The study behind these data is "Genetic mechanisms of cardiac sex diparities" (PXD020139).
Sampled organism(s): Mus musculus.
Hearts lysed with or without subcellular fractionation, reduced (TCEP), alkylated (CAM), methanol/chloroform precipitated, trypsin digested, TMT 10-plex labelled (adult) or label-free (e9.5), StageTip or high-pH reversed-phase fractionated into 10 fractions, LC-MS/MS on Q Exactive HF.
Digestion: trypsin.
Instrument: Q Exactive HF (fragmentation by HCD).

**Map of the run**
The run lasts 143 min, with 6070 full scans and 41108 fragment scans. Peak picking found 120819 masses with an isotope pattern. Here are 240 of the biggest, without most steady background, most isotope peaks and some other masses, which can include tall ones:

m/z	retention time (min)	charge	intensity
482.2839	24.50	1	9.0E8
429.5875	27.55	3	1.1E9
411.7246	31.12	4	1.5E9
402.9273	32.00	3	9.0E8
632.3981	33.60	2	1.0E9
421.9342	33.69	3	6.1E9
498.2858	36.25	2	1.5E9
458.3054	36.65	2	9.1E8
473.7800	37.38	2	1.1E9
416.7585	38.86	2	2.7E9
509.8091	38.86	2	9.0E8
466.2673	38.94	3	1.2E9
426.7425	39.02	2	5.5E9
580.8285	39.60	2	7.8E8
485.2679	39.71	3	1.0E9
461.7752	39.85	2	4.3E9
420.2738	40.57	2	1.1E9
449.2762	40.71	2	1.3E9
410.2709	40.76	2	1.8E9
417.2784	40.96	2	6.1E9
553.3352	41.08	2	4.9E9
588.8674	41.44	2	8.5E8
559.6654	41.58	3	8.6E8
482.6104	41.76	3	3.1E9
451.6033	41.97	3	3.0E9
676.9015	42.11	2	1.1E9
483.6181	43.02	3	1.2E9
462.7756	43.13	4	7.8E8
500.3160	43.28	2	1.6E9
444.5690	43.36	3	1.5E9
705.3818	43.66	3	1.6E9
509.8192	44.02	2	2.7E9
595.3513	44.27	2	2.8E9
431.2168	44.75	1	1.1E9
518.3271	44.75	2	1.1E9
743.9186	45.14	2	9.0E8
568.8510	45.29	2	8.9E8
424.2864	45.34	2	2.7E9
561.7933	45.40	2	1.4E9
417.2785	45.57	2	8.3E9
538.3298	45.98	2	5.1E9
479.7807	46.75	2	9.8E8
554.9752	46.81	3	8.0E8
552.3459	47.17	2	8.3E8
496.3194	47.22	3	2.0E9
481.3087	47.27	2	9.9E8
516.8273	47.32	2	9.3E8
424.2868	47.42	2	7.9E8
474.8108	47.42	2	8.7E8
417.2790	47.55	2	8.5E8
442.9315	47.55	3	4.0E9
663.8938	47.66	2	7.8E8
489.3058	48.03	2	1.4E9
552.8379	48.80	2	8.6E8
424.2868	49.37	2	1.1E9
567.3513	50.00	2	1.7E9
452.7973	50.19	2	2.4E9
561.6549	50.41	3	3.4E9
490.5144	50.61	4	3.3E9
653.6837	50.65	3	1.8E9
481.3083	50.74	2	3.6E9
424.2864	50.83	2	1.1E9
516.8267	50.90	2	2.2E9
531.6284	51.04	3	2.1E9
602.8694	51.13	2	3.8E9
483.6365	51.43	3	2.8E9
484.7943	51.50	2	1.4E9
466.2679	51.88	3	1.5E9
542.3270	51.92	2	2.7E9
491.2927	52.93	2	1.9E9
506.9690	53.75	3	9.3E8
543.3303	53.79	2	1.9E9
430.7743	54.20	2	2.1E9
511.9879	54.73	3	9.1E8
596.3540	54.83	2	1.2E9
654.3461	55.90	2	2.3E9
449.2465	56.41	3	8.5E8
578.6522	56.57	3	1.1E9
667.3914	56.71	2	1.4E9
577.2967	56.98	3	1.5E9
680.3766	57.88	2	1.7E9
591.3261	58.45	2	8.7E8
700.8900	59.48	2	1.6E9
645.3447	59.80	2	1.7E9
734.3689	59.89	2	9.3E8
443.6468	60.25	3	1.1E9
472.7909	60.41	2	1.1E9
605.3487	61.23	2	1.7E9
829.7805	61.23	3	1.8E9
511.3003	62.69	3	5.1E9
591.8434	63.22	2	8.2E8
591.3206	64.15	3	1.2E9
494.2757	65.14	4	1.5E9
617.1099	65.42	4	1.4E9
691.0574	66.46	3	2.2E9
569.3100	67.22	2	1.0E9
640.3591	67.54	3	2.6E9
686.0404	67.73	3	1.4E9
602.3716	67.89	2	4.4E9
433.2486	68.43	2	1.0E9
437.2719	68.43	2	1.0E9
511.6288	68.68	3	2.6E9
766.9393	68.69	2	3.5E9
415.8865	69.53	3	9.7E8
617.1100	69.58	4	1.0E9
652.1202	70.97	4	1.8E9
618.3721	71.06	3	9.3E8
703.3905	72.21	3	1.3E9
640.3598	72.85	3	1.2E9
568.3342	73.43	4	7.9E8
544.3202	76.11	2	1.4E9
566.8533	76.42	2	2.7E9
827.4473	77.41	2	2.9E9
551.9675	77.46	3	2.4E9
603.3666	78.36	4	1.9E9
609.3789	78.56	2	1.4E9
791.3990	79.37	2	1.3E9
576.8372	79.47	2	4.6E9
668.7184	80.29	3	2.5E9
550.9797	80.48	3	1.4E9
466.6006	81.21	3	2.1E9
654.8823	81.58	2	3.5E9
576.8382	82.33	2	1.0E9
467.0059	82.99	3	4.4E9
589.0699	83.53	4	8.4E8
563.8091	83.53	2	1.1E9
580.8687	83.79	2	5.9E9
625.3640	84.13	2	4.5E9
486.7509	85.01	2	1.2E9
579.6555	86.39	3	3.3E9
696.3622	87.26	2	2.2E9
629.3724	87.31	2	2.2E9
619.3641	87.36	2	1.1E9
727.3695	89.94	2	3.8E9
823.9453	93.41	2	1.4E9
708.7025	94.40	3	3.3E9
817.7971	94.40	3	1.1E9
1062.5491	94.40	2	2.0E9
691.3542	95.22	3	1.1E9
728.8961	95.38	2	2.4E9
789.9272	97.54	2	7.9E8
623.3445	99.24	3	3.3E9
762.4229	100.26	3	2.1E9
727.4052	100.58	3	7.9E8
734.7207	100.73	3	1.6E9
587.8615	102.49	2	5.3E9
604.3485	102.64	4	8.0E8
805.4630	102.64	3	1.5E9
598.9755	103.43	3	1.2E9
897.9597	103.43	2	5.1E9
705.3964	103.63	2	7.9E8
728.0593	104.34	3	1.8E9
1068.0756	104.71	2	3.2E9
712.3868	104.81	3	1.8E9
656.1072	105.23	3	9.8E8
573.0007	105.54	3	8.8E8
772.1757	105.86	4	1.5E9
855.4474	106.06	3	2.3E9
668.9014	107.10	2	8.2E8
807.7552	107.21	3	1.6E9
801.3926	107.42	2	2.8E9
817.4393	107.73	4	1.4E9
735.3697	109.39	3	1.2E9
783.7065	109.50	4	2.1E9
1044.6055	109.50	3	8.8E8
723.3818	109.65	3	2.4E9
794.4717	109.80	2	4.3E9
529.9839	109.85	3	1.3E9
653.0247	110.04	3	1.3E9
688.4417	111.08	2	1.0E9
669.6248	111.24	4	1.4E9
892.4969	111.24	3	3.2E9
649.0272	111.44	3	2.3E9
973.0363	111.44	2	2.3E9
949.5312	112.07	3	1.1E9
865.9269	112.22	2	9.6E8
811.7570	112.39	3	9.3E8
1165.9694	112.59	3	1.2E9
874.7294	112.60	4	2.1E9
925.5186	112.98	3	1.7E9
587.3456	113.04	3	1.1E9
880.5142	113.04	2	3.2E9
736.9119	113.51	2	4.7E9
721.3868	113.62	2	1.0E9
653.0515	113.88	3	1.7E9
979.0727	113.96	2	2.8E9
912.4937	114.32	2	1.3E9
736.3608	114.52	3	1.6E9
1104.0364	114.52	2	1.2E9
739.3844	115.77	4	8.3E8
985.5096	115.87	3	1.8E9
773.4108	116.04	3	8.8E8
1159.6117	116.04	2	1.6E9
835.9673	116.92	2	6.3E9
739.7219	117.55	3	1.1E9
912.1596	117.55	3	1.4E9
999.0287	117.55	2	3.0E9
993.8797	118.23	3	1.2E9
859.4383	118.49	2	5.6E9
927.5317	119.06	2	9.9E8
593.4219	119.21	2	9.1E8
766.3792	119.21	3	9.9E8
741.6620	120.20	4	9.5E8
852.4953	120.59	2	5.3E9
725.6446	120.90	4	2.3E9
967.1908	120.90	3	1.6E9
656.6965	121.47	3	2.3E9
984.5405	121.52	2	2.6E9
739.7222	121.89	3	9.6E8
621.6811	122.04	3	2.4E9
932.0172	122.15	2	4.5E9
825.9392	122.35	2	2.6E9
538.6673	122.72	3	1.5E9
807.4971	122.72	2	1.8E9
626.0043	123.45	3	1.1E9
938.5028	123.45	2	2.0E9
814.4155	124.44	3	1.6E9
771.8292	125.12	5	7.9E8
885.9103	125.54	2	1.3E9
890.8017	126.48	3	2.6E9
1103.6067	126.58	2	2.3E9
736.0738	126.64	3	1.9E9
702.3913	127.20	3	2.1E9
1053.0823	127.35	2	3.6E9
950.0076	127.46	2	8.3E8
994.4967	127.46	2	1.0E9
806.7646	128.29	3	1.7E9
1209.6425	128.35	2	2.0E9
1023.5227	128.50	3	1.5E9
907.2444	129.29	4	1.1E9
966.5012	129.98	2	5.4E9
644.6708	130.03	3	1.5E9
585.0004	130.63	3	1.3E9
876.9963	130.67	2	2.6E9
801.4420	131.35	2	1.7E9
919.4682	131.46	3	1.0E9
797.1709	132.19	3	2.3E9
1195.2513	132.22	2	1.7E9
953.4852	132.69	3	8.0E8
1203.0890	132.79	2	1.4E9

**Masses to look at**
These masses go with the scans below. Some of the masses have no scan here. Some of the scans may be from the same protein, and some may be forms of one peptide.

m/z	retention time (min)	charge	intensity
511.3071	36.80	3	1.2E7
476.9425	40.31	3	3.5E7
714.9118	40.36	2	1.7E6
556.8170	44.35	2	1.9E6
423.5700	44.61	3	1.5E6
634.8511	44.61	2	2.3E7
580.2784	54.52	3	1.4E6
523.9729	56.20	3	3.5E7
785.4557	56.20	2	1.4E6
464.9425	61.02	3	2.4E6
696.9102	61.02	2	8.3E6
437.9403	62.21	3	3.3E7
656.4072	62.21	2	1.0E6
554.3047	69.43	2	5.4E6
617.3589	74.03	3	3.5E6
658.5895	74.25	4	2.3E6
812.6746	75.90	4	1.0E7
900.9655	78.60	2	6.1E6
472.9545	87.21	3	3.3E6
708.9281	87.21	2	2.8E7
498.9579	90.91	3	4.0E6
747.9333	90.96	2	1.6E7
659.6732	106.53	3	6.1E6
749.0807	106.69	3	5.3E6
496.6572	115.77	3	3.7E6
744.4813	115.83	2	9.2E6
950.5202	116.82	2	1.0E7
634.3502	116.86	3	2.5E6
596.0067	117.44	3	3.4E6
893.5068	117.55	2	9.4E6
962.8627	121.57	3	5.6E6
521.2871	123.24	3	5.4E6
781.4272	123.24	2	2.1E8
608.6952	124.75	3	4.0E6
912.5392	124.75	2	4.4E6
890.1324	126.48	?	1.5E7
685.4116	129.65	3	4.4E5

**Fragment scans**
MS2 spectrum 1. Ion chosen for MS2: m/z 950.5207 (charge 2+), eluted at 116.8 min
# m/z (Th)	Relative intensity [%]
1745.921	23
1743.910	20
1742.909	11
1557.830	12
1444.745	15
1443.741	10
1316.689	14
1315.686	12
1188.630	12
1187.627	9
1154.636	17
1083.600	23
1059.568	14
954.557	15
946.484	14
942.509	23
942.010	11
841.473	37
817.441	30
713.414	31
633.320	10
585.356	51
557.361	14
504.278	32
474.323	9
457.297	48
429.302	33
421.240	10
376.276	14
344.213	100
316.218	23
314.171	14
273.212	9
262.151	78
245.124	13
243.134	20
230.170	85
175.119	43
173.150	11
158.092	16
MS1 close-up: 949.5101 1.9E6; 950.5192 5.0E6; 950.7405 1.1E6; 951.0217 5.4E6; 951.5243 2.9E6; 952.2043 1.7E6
ID: [+229.1629]-NLQQQLEALELESR
P(correct): 0.99
From: Coiled-coil domain-containing protein 141 (Ccdc141, E9Q8Q6)
Annotated peaks: y1-NH3 (158.09); y1 (175.12); whole tag (230.17); LE internal (243.13); y2-NH3 (245.12); y2 (262.15); LEA internal (314.17); a1 (316.22); b1 (344.21); a2 (429.30); b2 (457.30); y4 (504.28); a3 (557.36); b3 (585.36); y5 (633.32); b4 (713.41); y7 (817.44); b5 (841.47); prec-NH3²⁺ (942.01); prec-NH3²⁺ iso1 (942.51); y8 (946.48); b6 (954.56); y9 (1059.57); b7 (1083.60); b8 (1154.64); y10 (1187.63); y10 iso1 (1188.63); y11 (1315.69); y11 iso1 (1316.69); y12 (1443.74); y12 iso1 (1444.75)

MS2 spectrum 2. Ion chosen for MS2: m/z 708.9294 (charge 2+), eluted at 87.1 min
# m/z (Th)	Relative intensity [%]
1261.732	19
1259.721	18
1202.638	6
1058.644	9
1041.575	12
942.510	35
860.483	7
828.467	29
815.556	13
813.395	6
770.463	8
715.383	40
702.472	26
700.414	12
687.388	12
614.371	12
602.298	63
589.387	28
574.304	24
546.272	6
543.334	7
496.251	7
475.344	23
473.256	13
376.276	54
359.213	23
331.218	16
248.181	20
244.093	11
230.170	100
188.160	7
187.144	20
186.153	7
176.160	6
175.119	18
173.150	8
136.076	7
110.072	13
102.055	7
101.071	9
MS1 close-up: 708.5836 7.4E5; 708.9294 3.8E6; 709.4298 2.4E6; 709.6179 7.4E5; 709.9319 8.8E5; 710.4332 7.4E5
ID: [+229.1629]-ENEILNVK[+229.1629]
P(correct): 0.99
From: Coiled-coil domain-containing protein 141 (Ccdc141, E9Q8Q6)
Annotated peaks: imm(E) (102.06); whole tag (230.17); NE internal (244.09); a1 (331.22); b1 (359.21); y1 (376.28); b2 (473.26); y2 (475.34); a3 (574.30); y3 (589.39); b3 (602.30); a4 (687.39); prec-NH3²⁺ (700.41); y4 (702.47); b4 (715.38); y5 (815.56); b5 (828.47); b6 (942.51); b7 (1041.58); y7 (1058.64)

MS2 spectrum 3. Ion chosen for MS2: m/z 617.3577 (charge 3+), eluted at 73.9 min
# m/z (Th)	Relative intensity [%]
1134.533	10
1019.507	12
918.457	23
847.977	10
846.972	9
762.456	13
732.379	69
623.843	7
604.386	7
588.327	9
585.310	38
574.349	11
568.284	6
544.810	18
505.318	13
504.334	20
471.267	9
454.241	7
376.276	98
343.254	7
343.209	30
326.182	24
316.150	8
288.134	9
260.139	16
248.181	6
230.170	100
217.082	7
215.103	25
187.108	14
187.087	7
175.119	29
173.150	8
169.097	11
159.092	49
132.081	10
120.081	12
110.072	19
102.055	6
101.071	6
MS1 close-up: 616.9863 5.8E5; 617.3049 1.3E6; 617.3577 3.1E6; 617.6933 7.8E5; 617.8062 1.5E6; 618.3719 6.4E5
ID: [+229.1629]-AK[+229.1629]EWDSAVEK[+229.1629]
P(correct): 0.98
From: Coiled-coil domain-containing protein 141 (Ccdc141, E9Q8Q6)
Annotated peaks: imm(E) (102.06); imm(W) (159.09); whole tag (230.17); y1 (376.28); y2 (505.32); b5²⁺ (544.81); b6²⁺ (588.33); y3 (604.39); b7²⁺ (623.84); y5 (762.46)

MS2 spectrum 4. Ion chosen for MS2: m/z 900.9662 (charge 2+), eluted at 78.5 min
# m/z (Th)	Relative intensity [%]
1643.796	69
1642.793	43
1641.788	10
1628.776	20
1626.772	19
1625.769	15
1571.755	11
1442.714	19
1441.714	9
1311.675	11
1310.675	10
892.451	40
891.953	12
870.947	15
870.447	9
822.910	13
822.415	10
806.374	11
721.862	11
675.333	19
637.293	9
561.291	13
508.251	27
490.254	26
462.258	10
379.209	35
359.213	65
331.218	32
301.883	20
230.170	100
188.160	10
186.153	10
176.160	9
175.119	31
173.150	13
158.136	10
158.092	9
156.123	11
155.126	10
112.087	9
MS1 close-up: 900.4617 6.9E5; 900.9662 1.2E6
ID: not identified

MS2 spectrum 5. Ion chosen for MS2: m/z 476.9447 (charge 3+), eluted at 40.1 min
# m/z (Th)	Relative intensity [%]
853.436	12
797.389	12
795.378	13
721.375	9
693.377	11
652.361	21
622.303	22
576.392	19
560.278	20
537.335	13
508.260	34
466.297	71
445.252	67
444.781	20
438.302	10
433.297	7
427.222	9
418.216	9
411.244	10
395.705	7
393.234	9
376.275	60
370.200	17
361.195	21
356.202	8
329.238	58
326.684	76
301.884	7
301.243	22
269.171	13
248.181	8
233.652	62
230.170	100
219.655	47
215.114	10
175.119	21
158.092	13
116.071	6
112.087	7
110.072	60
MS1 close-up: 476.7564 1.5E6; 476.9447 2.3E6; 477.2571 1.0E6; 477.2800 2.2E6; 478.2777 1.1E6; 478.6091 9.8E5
ID: [+229.1629]-VHADSNVTK[+229.1629]
P(correct): 0.99
From: Coiled-coil domain-containing protein 141 (Ccdc141, E9Q8Q6)
Annotated peaks: imm(H) (110.07); whole tag (230.17); b2²⁺ (233.65); b3²⁺ (269.17); a1 (301.24); b4²⁺ (326.68); b1 (329.24); b5-H2O²⁺ (361.20); b5²⁺ (370.20); y1 (376.28); b6-H2O²⁺ (418.22); b6²⁺ (427.22); a2 (438.30); b2 (466.30); b3 (537.34); y3 (576.39); b4 (652.36); b6 (853.44)

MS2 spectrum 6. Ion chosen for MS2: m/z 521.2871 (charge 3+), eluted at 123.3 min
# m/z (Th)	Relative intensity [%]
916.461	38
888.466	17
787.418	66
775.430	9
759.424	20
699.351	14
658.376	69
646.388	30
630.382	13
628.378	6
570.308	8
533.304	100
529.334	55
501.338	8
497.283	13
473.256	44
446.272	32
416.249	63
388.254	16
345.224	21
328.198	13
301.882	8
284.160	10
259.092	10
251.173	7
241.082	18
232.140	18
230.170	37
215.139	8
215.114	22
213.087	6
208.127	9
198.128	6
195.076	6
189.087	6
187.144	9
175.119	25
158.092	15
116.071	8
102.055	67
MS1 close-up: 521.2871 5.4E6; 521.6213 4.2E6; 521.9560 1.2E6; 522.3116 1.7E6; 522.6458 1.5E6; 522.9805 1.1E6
ID: [+229.1629]-WLEEELSTLGR
P(correct): 0.99
From: Coiled-coil domain-containing protein 141 (Ccdc141, E9Q8Q6)
Annotated peaks: imm(E) (102.06); y1-NH3 (158.09); y1 (175.12); TL-CO internal (187.14); ST internal (189.09); y2-NH3 (215.11); TL internal (215.14); whole tag (230.17); y2 (232.14); EE-H2O internal (241.08); EE internal (259.09); y3-NH3 (328.20); y3 (345.22); a1 (388.25); b1 (416.25); y4 (446.27); a2 (501.34); b2 (529.33); y5 (533.30); y6-H2O (628.38); a3 (630.38); y6 (646.39); b3 (658.38); a4 (759.42); y7 (775.43); b4 (787.42); a5 (888.47); b5 (916.46)

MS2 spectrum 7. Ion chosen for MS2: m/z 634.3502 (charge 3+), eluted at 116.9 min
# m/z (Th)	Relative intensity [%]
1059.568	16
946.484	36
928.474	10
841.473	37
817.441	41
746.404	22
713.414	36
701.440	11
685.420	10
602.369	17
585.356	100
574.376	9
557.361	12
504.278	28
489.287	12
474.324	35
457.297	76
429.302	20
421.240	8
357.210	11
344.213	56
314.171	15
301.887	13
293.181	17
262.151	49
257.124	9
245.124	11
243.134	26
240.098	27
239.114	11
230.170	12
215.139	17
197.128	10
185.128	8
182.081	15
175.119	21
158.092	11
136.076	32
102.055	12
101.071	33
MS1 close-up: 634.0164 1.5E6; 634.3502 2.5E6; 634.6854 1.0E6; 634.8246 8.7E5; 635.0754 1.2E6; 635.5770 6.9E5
ID: [+229.1629]-NLQQQLEALELESR with an M+1 precursor
P(correct): 0.99
From: Coiled-coil domain-containing protein 141 (Ccdc141, E9Q8Q6)
Annotated peaks: imm(Q) (101.07); imm(E) (102.06); y1-NH3 (158.09); y1 (175.12); AL internal (185.13); LE-CO internal (215.14); whole tag (230.17); LE internal (243.13); y2-NH3 (245.12); QQ internal (257.12); y2 (262.15); LEA internal (314.17); b1 (344.21); a2 (429.30); b2 (457.30); y4 (504.28); a3 (557.36); b3 (585.36); a4 (685.42); b4 (713.41); y6 (746.40); y7 (817.44); b5 (841.47); y8-H2O (928.47); y8 (946.48); y9 (1059.57)

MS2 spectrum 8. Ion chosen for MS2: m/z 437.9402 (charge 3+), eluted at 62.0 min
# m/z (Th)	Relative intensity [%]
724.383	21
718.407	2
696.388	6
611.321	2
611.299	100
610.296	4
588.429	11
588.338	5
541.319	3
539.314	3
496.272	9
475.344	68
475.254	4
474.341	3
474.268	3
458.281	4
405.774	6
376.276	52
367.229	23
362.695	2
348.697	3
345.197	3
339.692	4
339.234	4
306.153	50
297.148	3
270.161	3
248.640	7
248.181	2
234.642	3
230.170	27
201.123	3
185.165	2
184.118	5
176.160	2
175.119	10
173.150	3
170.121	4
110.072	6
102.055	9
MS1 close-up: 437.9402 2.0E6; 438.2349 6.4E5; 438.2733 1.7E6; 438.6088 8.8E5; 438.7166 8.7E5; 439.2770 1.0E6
ID: [+229.1629]-HEDLIVK[+229.1629]
P(correct): 0.99
From: Coiled-coil domain-containing protein 141 (Ccdc141, E9Q8Q6)
Annotated peaks: imm(E) (102.06); imm(H) (110.07); b1²⁺ (184.12); whole tag (230.17); b2²⁺ (248.64); b3-H2O²⁺ (297.15); b3²⁺ (306.15); a1 (339.23); b4²⁺ (362.70); b1 (367.23); y1 (376.28); y2 (475.34); b2 (496.27); y3 (588.43); b3 (611.30); a4 (696.39); b4 (724.38)

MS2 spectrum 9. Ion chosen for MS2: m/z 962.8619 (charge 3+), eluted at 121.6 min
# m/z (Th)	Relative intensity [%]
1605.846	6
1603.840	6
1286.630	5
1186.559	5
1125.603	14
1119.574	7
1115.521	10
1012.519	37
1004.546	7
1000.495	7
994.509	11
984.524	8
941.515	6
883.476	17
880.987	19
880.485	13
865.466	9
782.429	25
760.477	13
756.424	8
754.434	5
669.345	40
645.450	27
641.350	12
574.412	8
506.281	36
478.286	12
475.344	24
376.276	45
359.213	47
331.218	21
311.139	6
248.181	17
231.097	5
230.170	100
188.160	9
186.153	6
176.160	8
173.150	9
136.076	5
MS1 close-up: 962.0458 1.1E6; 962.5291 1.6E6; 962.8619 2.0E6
ID: [+229.1629]-EFYLTEIPWK[+229.1629]DEDDAVVK[+229.1629] with an M+2 precursor
P(correct): 0.99
From: Coiled-coil domain-containing protein 141 (Ccdc141, E9Q8Q6)
Annotated peaks: imm(Y) (136.08); whole tag (230.17); TE internal (231.10); FY internal (311.14); a1 (331.22); b1 (359.21); y1 (376.28); y2 (475.34); a2 (478.29); b2 (506.28); y3 (574.41); a3 (641.35); y4 (645.45); b3 (669.35); a4 (754.43); PWK[+229.1629]D internal (756.42); y5 (760.48); b4 (782.43); b5-H2O (865.47); y11²⁺ (880.49); y11²⁺ iso1 (880.99); b5 (883.48); a6 (984.52); b6-H2O (994.51); PWK[+229.1629]DED internal (1000.50); y7 (1004.55); b6 (1012.52); y8 (1119.57); b7 (1125.60)

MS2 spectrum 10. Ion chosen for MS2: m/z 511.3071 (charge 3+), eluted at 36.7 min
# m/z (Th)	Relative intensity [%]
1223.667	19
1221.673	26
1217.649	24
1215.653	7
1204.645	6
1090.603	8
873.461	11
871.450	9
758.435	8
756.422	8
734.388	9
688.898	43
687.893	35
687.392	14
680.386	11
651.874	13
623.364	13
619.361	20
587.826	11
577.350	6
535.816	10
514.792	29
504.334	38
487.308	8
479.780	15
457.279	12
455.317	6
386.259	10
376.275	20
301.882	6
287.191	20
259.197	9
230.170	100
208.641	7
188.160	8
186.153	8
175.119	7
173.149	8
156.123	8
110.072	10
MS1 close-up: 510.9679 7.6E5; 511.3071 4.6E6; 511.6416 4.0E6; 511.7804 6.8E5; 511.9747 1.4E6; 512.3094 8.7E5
ID: [+229.1629]-GPGK[+229.1629]DDQK[+229.1629]
P(correct): 0.95
From: Coiled-coil domain-containing protein 141 (Ccdc141, E9Q8Q6)
Annotated peaks: whole tag (230.17); a1 (259.20); b1 (287.19); y1 (376.28); b5²⁺ (457.28); y2-NH3 (487.31); y2 (504.33); b6²⁺ (514.79); y3 (619.36); y7²⁺ (623.36); y4 (734.39)

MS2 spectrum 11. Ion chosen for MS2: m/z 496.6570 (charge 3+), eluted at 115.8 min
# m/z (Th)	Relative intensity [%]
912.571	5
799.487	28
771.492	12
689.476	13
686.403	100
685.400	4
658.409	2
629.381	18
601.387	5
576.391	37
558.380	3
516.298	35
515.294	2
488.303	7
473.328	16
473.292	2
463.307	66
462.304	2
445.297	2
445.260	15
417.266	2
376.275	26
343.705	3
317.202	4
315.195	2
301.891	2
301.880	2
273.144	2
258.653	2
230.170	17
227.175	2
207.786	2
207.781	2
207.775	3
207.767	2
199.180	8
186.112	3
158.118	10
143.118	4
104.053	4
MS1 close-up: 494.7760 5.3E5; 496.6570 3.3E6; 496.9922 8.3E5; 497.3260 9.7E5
ID: [+229.1629]-SQALGILLSK[+229.1629]
P(correct): 0.99
From: Coiled-coil domain-containing protein 141 (Ccdc141, E9Q8Q6)
Annotated peaks: IL-CO internal (199.18); IL internal (227.18); whole tag (230.17); b1 (317.20); y1 (376.28); a2 (417.27); b2 (445.26); y2-H2O (445.30); y2 (463.31); a3 (488.30); b3 (516.30); y3-H2O (558.38); y3 (576.39); a4 (601.39); b4 (629.38); a5 (658.41); b5 (686.40); y4 (689.48); a6 (771.49); b6 (799.49); b7 (912.57)

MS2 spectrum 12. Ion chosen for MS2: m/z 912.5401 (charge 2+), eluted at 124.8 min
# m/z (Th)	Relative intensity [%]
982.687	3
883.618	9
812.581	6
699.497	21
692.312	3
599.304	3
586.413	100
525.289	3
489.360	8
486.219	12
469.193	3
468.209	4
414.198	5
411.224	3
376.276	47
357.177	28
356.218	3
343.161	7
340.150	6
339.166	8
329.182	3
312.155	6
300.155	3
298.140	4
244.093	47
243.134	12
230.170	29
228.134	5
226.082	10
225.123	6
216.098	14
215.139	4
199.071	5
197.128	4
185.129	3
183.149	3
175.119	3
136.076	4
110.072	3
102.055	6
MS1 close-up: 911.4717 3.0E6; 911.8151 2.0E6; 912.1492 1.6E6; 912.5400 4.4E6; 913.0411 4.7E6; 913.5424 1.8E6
ID: NELELNEVALLPLK[+229.1629]
P(correct): 0.99
From: Coiled-coil domain-containing protein 141 (Ccdc141, E9Q8Q6)
Annotated peaks: imm(E) (102.06); AL internal (185.13); EL-CO internal (215.14); a2 (216.10); EL-H2O internal (225.12); b2-H2O (226.08); LN internal (228.13); whole tag (230.17); EL internal (243.13); b2 (244.09); EVA internal (300.16); a3 (329.18); b3-H2O (339.17); b3-NH3 (340.15); NEV internal (343.16); LEL internal (356.22); b3 (357.18); y1 (376.28); NEVA internal (414.20); b4-H2O (468.21); b4-NH3 (469.19); b4 (486.22); y2 (489.36); y3 (586.41); b5 (599.30); y4 (699.50); y5 (812.58); y6 (883.62); y7 (982.69)

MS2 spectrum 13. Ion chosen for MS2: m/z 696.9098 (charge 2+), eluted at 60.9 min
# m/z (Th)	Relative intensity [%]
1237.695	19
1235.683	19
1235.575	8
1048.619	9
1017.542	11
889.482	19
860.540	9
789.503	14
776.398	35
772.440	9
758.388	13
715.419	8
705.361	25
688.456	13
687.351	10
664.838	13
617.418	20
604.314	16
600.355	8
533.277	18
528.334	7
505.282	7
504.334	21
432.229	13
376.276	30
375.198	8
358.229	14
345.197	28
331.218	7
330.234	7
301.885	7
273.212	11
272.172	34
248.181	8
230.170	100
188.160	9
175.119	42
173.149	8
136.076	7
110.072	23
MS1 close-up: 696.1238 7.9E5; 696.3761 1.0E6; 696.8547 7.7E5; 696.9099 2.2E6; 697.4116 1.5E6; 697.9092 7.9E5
ID: [+229.1629]-DSTATALQK[+229.1629]
P(correct): 0.99
From: Coiled-coil domain-containing protein 141 (Ccdc141, E9Q8Q6)
Annotated peaks: whole tag (230.17); b1 (345.20); y1 (376.28); b2 (432.23); y2 (504.33); a3 (505.28); b3 (533.28); b4 (604.31); y3 (617.42); b5-H2O (687.35); y4 (688.46); b5 (705.36); b6-H2O (758.39); b6 (776.40); y5 (789.50); y6 (860.54); b7 (889.48); b8 (1017.54); y8 (1048.62)

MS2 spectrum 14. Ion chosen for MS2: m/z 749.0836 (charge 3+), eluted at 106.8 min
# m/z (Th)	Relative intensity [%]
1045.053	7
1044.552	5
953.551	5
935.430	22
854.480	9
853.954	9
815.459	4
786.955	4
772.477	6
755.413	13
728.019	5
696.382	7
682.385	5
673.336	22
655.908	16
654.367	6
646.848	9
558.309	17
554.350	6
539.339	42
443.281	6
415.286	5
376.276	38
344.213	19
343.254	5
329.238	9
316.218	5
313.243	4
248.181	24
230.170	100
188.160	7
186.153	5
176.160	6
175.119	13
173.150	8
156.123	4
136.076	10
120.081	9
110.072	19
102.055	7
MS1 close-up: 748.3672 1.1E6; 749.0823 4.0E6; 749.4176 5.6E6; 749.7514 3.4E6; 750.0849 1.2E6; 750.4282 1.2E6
ID: [+229.1629]-NVDDFDK[+229.1629]VVTDYK[+229.1629]
P(correct): 0.99
From: Coiled-coil domain-containing protein 141 (Ccdc141, E9Q8Q6)
Annotated peaks: imm(F) (120.08); imm(Y) (136.08); whole tag (230.17); a1 (316.22); b1 (344.21); y1 (376.28); a2 (415.29); b2 (443.28); y2 (539.34); b3 (558.31); b7²⁺ (646.85); y3 (654.37); y7²⁺ (655.91); b4 (673.34); b8²⁺ (696.38); y4 (755.41); y9²⁺ (786.96); b11²⁺ (853.95); y5 (854.48); b6 (935.43); y6 (953.55)

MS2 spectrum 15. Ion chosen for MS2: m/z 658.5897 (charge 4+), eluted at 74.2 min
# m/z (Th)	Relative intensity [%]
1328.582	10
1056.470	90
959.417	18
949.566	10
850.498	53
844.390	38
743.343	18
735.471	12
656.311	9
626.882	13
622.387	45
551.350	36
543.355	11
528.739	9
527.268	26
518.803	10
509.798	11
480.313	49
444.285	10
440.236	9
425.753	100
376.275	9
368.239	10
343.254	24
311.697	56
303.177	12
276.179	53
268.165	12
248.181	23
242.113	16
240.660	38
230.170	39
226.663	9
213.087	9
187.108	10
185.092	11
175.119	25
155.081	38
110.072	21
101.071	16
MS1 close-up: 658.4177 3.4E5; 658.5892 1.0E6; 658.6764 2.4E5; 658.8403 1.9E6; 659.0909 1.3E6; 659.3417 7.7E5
ID: [+229.1629]-LHAALDVSPGLGSQPDTSESHQR
P(correct): 0.99
From: Coiled-coil domain-containing protein 141 (Ccdc141, E9Q8Q6)
Annotated peaks: imm(Q) (101.07); imm(H) (110.07); PG internal (155.08); y1 (175.12); SP internal (185.09); VS internal (187.11); PD internal (213.09); whole tag (230.17); b2²⁺ (240.66); SPG internal (242.11); PGL internal (268.17); b3²⁺ (276.18); y2 (303.18); b4²⁺ (311.70); b1 (343.25); b5²⁺ (368.24); b6²⁺ (425.75); y3 (440.24); b2 (480.31); b8-H2O²⁺ (509.80); b8²⁺ (518.80); y4 (527.27); y9²⁺ (528.74); b3 (551.35); b4 (622.39); y5 (656.31); b5 (735.47); y6 (743.34); y7 (844.39); b6 (850.50); b7 (949.57); y8 (959.42); y9 (1056.47); y12 (1328.58)

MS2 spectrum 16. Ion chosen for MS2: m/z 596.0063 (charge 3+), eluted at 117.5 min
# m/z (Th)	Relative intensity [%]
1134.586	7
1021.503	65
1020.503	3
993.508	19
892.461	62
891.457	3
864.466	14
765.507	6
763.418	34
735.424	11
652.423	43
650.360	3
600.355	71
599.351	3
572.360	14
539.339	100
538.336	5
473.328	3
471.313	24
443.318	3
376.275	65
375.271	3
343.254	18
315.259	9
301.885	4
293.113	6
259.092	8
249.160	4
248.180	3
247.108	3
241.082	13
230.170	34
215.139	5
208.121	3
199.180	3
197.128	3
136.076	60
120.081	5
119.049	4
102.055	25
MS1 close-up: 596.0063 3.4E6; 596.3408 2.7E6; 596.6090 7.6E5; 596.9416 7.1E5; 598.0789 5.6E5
ID: [+229.1629]-IQEYEEILYK[+229.1629]
P(correct): 0.99
From: Coiled-coil domain-containing protein 141 (Ccdc141, E9Q8Q6)
Annotated peaks: imm(E) (102.06); imm(Y) (136.08); whole tag (230.17); EE-H2O internal (241.08); EE internal (259.09); EY internal (293.11); a1 (315.26); b1 (343.25); y1 (376.28); a2 (443.32); b2 (471.31); y2 (539.34); a3 (572.36); b3 (600.36); y3 (652.42); a4 (735.42); b4 (763.42); y4 (765.51); a5 (864.47); b5 (892.46); a6 (993.51); b6 (1021.50); b7 (1134.59)

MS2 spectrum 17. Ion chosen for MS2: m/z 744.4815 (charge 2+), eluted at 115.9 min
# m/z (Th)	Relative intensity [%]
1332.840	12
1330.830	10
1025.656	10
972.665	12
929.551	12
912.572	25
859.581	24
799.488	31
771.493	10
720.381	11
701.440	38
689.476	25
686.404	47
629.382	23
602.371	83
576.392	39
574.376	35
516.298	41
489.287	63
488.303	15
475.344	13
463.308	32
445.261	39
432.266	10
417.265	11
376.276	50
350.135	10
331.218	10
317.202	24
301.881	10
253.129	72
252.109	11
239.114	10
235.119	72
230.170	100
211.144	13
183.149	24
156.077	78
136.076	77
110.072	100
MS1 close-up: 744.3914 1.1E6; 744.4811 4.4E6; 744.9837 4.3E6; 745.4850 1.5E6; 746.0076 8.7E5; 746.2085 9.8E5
The same neutral mass as scan 11, at another charge and at about the same time. Recurring here: scan 11's b4, b5, b6, b7, y1, y2, y3 and y4.
ID: [+229.1629]-SQALGILLSK[+229.1629]
P(correct): 0.99
From: Coiled-coil domain-containing protein 141 (Ccdc141, E9Q8Q6)
Annotated peaks: whole tag (230.17); b1 (317.20); y1 (376.28); a2 (417.27); b2 (445.26); y2 (463.31); a3 (488.30); b3 (516.30); y3 (576.39); b4 (629.38); b5 (686.40); y4 (689.48); a6 (771.49); b6 (799.49); y6 (859.58); b7 (912.57); y7 (972.67); b8 (1025.66)

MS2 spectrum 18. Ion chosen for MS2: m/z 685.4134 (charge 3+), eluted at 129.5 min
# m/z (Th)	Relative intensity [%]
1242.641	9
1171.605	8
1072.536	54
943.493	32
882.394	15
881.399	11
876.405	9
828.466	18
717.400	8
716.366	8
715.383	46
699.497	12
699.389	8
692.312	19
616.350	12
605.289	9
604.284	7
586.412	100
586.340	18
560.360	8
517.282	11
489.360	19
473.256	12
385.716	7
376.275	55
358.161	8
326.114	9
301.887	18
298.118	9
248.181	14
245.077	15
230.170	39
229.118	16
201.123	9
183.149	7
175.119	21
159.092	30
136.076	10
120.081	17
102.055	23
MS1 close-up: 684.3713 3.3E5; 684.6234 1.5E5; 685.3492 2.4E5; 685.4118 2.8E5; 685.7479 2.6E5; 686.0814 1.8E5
Relative to scan 12, the neutral mass is about 230.15 Da heavier. Recurring here: that scan's y1, y2, y3 and y4.
ID: [+229.1629]-NELELN[+0.9840]EVALLPLK[+229.1629]
P(correct): 0.99
From: Coiled-coil domain-containing protein 141 (Ccdc141, E9Q8Q6)
Annotated peaks: imm(E) (102.06); LN[+0.9840]-CO internal (201.12); LN[+0.9840] internal (229.12); whole tag (230.17); N[+0.9840]E internal (245.08); ELN[+0.9840] internal (358.16); y1 (376.28); b2 (473.26); y2 (489.36); b3 (586.34); y3 (586.41); y4 (699.50); b4 (715.38); b5 (828.47); b6 (943.49); b7 (1072.54); b8 (1171.61); b9 (1242.64)

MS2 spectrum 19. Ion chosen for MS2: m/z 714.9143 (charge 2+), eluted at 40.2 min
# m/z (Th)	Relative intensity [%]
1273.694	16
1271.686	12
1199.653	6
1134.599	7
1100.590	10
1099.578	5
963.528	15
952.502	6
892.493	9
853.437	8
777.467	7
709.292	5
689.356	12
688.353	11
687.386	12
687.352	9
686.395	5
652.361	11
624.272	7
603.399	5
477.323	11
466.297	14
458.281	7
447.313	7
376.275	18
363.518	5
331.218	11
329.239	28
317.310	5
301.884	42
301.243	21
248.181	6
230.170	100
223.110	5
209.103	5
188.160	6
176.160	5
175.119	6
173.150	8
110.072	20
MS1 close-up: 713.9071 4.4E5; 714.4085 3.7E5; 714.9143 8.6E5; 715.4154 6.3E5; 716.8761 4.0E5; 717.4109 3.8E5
The same neutral mass as scan 5, at another charge and at about the same time. The peaks in common include scan 5's b1, b2, b4, b6 and y1.
ID: [+229.1629]-VHADSNVTK[+229.1629]
P(correct): 0.99
From: Coiled-coil domain-containing protein 141 (Ccdc141, E9Q8Q6)
Annotated peaks: imm(H) (110.07); whole tag (230.17); a1 (301.24); b1 (329.24); y1 (376.28); b2 (466.30); y2 (477.32); b4 (652.36); y5 (777.47); b6 (853.44); y6 (892.49); b7 (952.50); y7 (963.53); y8 (1100.59)

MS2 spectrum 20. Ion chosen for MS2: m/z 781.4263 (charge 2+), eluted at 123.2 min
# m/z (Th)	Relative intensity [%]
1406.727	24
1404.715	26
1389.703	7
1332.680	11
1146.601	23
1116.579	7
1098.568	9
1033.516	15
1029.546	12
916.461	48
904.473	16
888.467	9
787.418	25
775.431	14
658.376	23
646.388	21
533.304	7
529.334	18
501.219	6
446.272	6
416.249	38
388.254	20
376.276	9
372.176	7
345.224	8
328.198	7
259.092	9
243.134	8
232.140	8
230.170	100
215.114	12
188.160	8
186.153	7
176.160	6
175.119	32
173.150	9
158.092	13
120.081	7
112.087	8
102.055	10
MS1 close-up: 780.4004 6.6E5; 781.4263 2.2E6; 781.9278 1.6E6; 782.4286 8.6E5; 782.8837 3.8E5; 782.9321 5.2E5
Same neutral mass as scan 6, at another charge and at about the same time. The peaks in common include that scan's b5, y1, y2, y3, y4, y5, y6 and y7.
ID: [+229.1629]-WLEEELSTLGR
P(correct): 0.99
From: Coiled-coil domain-containing protein 141 (Ccdc141, E9Q8Q6)
Annotated peaks: imm(E) (102.06); imm(R-NH3) (112.09); y1-NH3 (158.09); y1 (175.12); y2-NH3 (215.11); whole tag (230.17); y2 (232.14); LE internal (243.13); EE internal (259.09); y3-NH3 (328.20); y3 (345.22); LEE internal (372.18); a1 (388.25); b1 (416.25); y4 (446.27); LEEE internal (501.22); b2 (529.33); y5 (533.30); y6 (646.39); b3 (658.38); y7 (775.43); b4 (787.42); a5 (888.47); y8 (904.47); b5 (916.46); b6 (1029.55); y9 (1033.52); b7-H2O (1098.57); b7 (1116.58); y10 (1146.60)

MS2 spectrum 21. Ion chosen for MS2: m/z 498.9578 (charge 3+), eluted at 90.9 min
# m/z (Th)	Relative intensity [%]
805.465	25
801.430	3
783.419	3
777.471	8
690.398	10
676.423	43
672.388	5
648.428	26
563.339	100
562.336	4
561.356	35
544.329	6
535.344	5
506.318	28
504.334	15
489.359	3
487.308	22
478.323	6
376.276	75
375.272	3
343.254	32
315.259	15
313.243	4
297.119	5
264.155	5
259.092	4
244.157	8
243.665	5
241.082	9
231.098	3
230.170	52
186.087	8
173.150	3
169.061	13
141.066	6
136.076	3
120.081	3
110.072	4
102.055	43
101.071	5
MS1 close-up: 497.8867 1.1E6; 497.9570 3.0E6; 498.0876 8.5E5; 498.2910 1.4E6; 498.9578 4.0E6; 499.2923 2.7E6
ID: [+229.1629]-LYGLEEGQK[+229.1629]
P(correct): 0.99
From: Coiled-coil domain-containing protein 141 (Ccdc141, E9Q8Q6)
Annotated peaks: imm(Q) (101.07); imm(E) (102.06); imm(Y) (136.08); GQ internal (186.09); whole tag (230.17); EE-CO internal (231.10); EE-H2O internal (241.08); y2-NH3²⁺ (244.16); EE internal (259.09); a1 (315.26); b1 (343.25); y1 (376.28); a2 (478.32); y2-NH3 (487.31); y2 (504.33); b2 (506.32); a3 (535.34); y3-NH3 (544.33); y3 (561.36); b3 (563.34); a4 (648.43); y4-H2O (672.39); b4 (676.42); y4 (690.40); a5 (777.47); y5-H2O (801.43); b5 (805.47)

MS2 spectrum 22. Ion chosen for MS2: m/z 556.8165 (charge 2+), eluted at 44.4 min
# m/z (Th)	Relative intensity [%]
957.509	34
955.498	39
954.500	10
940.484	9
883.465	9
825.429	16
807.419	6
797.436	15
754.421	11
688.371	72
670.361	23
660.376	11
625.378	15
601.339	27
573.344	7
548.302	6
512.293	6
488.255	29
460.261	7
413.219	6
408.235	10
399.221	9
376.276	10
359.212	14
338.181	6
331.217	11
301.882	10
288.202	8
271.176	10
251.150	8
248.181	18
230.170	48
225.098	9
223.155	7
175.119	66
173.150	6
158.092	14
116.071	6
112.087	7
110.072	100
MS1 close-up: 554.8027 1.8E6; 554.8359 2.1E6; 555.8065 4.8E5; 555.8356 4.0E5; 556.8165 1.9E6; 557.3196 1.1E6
ID: [+229.1629]-EELSHLR
P(correct): 0.99
From: Coiled-coil domain-containing protein 141 (Ccdc141, E9Q8Q6)
Annotated peaks: imm(H) (110.07); imm(R-NH3) (112.09); y1-NH3 (158.09); y1 (175.12); HL-CO internal (223.16); SH internal (225.10); whole tag (230.17); HL internal (251.15); y2-NH3 (271.18); y2 (288.20); a1 (331.22); LSH internal (338.18); b1 (359.21); y3-NH3 (408.24); b5²⁺ (413.22); a2 (460.26); b2 (488.26); y4 (512.29); prec-NH3²⁺ (548.30); a3 (573.34); b3 (601.34); y5 (625.38); a4 (660.38); b4-H2O (670.36); b4 (688.37); y6 (754.42); a5 (797.44); b5-H2O (807.42); b5 (825.43)

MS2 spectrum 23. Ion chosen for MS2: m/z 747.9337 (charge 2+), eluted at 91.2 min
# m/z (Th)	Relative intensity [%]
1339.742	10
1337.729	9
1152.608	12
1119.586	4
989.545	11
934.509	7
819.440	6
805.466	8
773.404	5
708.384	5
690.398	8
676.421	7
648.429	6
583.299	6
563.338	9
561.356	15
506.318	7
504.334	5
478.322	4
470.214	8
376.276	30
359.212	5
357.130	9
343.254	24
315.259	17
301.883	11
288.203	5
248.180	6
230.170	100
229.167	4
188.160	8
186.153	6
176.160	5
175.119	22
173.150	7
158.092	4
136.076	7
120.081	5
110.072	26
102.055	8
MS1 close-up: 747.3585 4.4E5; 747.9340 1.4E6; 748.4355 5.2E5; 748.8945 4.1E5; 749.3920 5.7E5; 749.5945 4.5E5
The same neutral mass as scan 21, in a different charge state and at about the same time. Recurring here: that scan's b2, b3, b4, b5, y1, y2, y3 and y4.
ID: [+229.1629]-LYGLEEGQK[+229.1629]
P(correct): 0.99
From: Coiled-coil domain-containing protein 141 (Ccdc141, E9Q8Q6)
Annotated peaks: imm(E) (102.06); imm(Y) (136.08); whole tag (230.17); a1 (315.26); b1 (343.25); y1 (376.28); a2 (478.32); y2 (504.33); b2 (506.32); y3 (561.36); b3 (563.34); a4 (648.43); b4 (676.42); y4 (690.40); b5 (805.47); y5 (819.44); b6 (934.51); y7 (989.55); b8 (1119.59); y8 (1152.61)

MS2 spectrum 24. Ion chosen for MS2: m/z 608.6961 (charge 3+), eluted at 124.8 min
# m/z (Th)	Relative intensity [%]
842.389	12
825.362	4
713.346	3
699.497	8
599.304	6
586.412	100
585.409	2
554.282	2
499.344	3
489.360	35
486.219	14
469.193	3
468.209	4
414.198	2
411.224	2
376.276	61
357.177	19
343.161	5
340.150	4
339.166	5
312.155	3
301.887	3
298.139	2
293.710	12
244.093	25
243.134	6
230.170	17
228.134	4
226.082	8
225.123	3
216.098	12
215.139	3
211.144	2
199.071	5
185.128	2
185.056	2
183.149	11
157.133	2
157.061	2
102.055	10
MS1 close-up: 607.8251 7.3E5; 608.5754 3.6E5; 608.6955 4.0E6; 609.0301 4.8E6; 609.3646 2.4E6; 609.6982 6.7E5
The same neutral mass as scan 12, at another charge and at about the same time. Shared peaks include scan 12's b2, b3, b4, b5, y1, y2, y3 and y4.
ID: NELELNEVALLPLK[+229.1629]
P(correct): 0.99
From: Coiled-coil domain-containing protein 141 (Ccdc141, E9Q8Q6)
Annotated peaks: imm(E) (102.06); AL-CO internal (157.13); LP-CO internal (183.15); AL internal (185.13); LP internal (211.14); EL-CO internal (215.14); a2 (216.10); EL-H2O internal (225.12); b2-H2O (226.08); LN internal (228.13); whole tag (230.17); EL internal (243.13); b2 (244.09); y3²⁺ (293.71); b3-H2O (339.17); b3-NH3 (340.15); NEV internal (343.16); b3 (357.18); y1 (376.28); NEVA internal (414.20); b4-H2O (468.21); b4-NH3 (469.19); b4 (486.22); y2 (489.36); y3 (586.41); b5 (599.30); y4 (699.50); b6 (713.35); b7-NH3 (825.36); b7 (842.39)

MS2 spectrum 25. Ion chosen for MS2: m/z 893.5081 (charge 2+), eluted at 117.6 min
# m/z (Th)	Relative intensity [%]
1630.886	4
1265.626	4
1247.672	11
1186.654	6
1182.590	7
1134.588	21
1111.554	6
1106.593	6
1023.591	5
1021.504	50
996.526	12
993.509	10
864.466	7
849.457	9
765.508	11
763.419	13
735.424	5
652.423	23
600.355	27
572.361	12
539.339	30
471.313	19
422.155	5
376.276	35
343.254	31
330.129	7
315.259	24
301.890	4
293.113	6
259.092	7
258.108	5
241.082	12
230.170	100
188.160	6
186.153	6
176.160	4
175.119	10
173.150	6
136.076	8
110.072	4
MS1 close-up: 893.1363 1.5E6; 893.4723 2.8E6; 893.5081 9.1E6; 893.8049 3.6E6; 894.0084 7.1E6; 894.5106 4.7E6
The same neutral mass as scan 16, in a different charge state and at about the same time. The peaks in common include that scan's b3, b4, b6, b7, y1, y2, y3 and y4.
ID: [+229.1629]-IQEYEEILYK[+229.1629]
P(correct): 0.99
From: Coiled-coil domain-containing protein 141 (Ccdc141, E9Q8Q6)
Annotated peaks: imm(Y) (136.08); whole tag (230.17); EE-H2O internal (241.08); QE internal (258.11); EE internal (259.09); EY internal (293.11); a1 (315.26); b1 (343.25); y1 (376.28); EYE internal (422.16); b2 (471.31); y2 (539.34); a3 (572.36); b3 (600.36); y3 (652.42); a4 (735.42); b4 (763.42); y4 (765.51); a6 (993.51); b6 (1021.50); y6 (1023.59); a7 (1106.59); b7 (1134.59); y7 (1186.65); b8 (1247.67)

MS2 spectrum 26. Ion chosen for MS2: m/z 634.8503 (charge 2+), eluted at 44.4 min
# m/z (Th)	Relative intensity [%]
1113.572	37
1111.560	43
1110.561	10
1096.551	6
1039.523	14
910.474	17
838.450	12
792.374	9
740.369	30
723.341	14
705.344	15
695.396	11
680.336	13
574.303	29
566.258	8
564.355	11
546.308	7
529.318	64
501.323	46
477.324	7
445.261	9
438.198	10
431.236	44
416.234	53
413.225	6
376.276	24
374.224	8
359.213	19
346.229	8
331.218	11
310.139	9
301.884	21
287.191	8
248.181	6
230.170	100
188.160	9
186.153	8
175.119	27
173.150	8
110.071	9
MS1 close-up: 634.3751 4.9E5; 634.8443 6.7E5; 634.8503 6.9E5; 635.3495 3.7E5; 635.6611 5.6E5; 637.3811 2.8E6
ID: [+229.1629]-GSAEMSTK[+229.1629]
P(correct): 0.99
From: Coiled-coil domain-containing protein 141 (Ccdc141, E9Q8Q6)
Annotated peaks: whole tag (230.17); b1 (287.19); a2 (346.23); b2 (374.22); y1 (376.28); b3 (445.26); y2 (477.32); a4 (546.31); y3 (564.36); b4 (574.30); y4 (695.40); b5 (705.34); b6 (792.37)
Apparently also in the isolation window: [+229.1629]-EGIPPDQQR (2+, m/z 634.84): y1 (175.12); b2 (416.23); y3 (431.24); b3 (529.32); y6 (740.37); b6 (838.45); y8 (910.47)

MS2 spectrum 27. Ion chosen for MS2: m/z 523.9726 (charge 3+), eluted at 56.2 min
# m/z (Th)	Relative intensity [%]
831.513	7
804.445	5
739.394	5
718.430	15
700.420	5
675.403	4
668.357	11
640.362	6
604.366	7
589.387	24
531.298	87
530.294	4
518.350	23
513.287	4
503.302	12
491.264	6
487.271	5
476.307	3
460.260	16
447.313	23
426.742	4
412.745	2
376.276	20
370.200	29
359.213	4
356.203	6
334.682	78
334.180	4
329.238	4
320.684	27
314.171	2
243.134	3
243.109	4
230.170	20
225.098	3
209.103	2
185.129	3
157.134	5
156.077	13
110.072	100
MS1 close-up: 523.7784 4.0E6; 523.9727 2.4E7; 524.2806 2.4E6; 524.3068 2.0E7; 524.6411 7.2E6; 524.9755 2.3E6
ID: [+229.1629]-ETAHALEAAAK[+229.1629]
P(correct): 0.99
From: Coiled-coil domain-containing protein 141 (Ccdc141, E9Q8Q6)
Annotated peaks: imm(H) (110.07); AL-CO internal (157.13); AL internal (185.13); AH internal (209.10); whole tag (230.17); LE internal (243.13); ALE internal (314.17); b4²⁺ (334.68); b1 (359.21); b5²⁺ (370.20); y1 (376.28); b6²⁺ (426.74); y2 (447.31); b2 (460.26); b7²⁺ (491.26); a3 (503.30); b3-H2O (513.29); y3 (518.35); b3 (531.30); y4 (589.39); a4 (640.36); b4 (668.36); y5-H2O (700.42); y5 (718.43); b5 (739.39); y6 (831.51)

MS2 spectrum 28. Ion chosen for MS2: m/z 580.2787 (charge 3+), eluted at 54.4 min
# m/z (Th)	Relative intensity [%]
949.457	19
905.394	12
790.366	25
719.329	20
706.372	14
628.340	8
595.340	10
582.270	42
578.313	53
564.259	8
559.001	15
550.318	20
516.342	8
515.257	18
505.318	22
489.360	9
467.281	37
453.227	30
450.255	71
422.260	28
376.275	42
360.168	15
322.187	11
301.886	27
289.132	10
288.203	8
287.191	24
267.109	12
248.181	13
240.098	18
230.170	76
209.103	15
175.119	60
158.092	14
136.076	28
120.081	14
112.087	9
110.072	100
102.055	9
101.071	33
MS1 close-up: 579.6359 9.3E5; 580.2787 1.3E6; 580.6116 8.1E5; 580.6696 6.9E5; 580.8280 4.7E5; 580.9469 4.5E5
ID: [+229.1629]-GYQQQDAHEFMR
P(correct): 0.99
From: Ubiquitin carboxyl-terminal hydrolase 3 (Usp3, Q91W36)
Annotated peaks: imm(Q) (101.07); imm(E) (102.06); imm(H) (110.07); imm(R-NH3) (112.09); imm(F) (120.08); imm(Y) (136.08); y1-NH3 (158.09); y1 (175.12); AH internal (209.10); whole tag (230.17); HE internal (267.11); b1 (287.19); y2-NH3 (289.13); y5²⁺ (360.17); a2 (422.26); b2 (450.26); y3 (453.23); a3 (550.32); y4-H2O (564.26); b3 (578.31); y4 (582.27); b4 (706.37); y5 (719.33); y6 (790.37); y7 (905.39); b6 (949.46)

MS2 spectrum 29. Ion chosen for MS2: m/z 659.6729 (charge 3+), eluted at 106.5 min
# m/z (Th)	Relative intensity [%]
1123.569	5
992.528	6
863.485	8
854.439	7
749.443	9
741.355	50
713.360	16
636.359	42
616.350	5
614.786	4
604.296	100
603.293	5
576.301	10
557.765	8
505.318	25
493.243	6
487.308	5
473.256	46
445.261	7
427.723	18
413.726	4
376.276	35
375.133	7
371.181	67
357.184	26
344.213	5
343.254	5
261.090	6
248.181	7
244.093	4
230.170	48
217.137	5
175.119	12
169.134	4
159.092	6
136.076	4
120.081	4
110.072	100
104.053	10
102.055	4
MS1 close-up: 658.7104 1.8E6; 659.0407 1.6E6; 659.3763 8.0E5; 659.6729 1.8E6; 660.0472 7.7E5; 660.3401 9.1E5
ID: [+229.1629]-NEMHIMENIMEK[+229.1629]
P(correct): 0.99
From: Coiled-coil domain-containing protein 141 (Ccdc141, E9Q8Q6)
Annotated peaks: imm(E) (102.06); imm(M) (104.05); imm(H) (110.07); whole tag (230.17); EN internal (244.09); EM internal (261.09); b1 (344.21); b4²⁺ (371.18); MEN internal (375.13); y1 (376.28); b5²⁺ (427.72); a2 (445.26); b2 (473.26); y2-H2O (487.31); b6²⁺ (493.24); y2 (505.32); b7²⁺ (557.77); a3 (576.30); b3 (604.30); b8²⁺ (614.79); y3 (636.36); a4 (713.36); b4 (741.36); y4 (749.44); b5 (854.44); y5 (863.49); y6 (992.53); y7 (1123.57)

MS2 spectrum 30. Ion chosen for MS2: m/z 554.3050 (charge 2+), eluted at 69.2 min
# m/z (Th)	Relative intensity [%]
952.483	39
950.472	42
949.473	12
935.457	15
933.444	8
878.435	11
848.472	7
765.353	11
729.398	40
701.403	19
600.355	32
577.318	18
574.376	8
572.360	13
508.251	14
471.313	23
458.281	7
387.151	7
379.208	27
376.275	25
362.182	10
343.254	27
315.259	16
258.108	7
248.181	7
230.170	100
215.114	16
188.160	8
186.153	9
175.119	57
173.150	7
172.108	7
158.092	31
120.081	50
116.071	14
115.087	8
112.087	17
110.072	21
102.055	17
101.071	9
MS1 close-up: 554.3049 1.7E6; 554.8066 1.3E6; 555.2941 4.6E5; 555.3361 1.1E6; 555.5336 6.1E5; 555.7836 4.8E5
ID: [+229.1629]-LQEEFGR
P(correct): 0.98
From: Coiled-coil domain-containing protein 141 (Ccdc141, E9Q8Q6)
Annotated peaks: imm(Q) (101.07); imm(E) (102.06); imm(R-NH3) (112.09); imm(F) (120.08); y1-NH3 (158.09); y1 (175.12); y2-NH3 (215.11); whole tag (230.17); QE internal (258.11); a1 (315.26); b1 (343.25); y3-NH3 (362.18); y3 (379.21); QEE internal (387.15); b2 (471.31); y4 (508.25); a3 (572.36); b3 (600.36); a4 (701.40); b4 (729.40); y6 (765.35)

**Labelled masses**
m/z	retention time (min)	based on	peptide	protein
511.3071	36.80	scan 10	[+229.1629]-GPGK[+229.1629]DDQK[+229.1629]	Ccdc141
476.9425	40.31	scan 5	[+229.1629]-VHADSNVTK[+229.1629]	Ccdc141
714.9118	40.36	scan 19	[+229.1629]-VHADSNVTK[+229.1629]	Ccdc141
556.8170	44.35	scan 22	[+229.1629]-EELSHLR	Ccdc141
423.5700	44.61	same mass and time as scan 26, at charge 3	[+229.1629]-GSAEMSTK[+229.1629]	Ccdc141
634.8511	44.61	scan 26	[+229.1629]-GSAEMSTK[+229.1629]	Ccdc141
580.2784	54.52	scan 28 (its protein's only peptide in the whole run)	[+229.1629]-GYQQQDAHEFMR	Usp3 (rests on one peptide)
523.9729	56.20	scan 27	[+229.1629]-ETAHALEAAAK[+229.1629]	Ccdc141
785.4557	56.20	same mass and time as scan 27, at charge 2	[+229.1629]-ETAHALEAAAK[+229.1629]	Ccdc141
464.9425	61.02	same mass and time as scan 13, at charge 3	[+229.1629]-DSTATALQK[+229.1629]	Ccdc141
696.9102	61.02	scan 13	[+229.1629]-DSTATALQK[+229.1629]	Ccdc141
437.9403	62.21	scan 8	[+229.1629]-HEDLIVK[+229.1629]	Ccdc141
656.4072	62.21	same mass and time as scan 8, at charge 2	[+229.1629]-HEDLIVK[+229.1629]	Ccdc141
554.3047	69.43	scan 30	[+229.1629]-LQEEFGR	Ccdc141
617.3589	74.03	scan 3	[+229.1629]-AK[+229.1629]EWDSAVEK[+229.1629]	Ccdc141
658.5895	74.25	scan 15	[+229.1629]-LHAALDVSPGLGSQPDTSESHQR	Ccdc141
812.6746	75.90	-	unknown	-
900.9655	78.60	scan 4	unknown	-
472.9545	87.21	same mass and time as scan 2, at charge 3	[+229.1629]-ENEILNVK[+229.1629]	Ccdc141
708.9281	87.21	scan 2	[+229.1629]-ENEILNVK[+229.1629]	Ccdc141
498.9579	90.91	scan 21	[+229.1629]-LYGLEEGQK[+229.1629]	Ccdc141
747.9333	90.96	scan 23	[+229.1629]-LYGLEEGQK[+229.1629]	Ccdc141
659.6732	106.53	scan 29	[+229.1629]-NEMHIMENIMEK[+229.1629]	Ccdc141
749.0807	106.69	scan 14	[+229.1629]-NVDDFDK[+229.1629]VVTDYK[+229.1629]	Ccdc141
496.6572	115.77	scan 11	[+229.1629]-SQALGILLSK[+229.1629]	Ccdc141
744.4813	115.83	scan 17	[+229.1629]-SQALGILLSK[+229.1629]	Ccdc141
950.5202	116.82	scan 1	[+229.1629]-NLQQQLEALELESR	Ccdc141
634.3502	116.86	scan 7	[+229.1629]-NLQQQLEALELESR with an M+1 precursor	Ccdc141
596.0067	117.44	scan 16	[+229.1629]-IQEYEEILYK[+229.1629]	Ccdc141
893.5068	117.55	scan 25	[+229.1629]-IQEYEEILYK[+229.1629]	Ccdc141
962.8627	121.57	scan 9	[+229.1629]-EFYLTEIPWK[+229.1629]DEDDAVVK[+229.1629] with an M+2 precursor	Ccdc141
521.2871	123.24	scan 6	[+229.1629]-WLEEELSTLGR	Ccdc141
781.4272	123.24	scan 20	[+229.1629]-WLEEELSTLGR	Ccdc141
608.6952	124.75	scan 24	NELELNEVALLPLK[+229.1629]	Ccdc141
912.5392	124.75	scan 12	NELELNEVALLPLK[+229.1629]	Ccdc141
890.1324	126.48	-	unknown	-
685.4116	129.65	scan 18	[+229.1629]-NELELN[+0.9840]EVALLPLK[+229.1629]	Ccdc141

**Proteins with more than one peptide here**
- Scans 1, 2, 3, 5, 6, 7, 8, 9, 10, 11, 12, 13, 14, 15, 16, 17, 18, 19, 20, 21, 22, 23, 24, 25, 26, 27, 29 and 30: 20 peptides of Coiled-coil domain-containing protein 141 (Ccdc141, E9Q8Q6). These scans cover residues 291-307, 310-319, 337-343, 402-410, 510-520, 526-539, 542-552, 583-600, 636-655, 661-667, 779-788, 867-880, 993-1005, 1080-1088, 1143-1150, 1306-1313, 1350-1358 and 1363-1385 of its 1531 residues.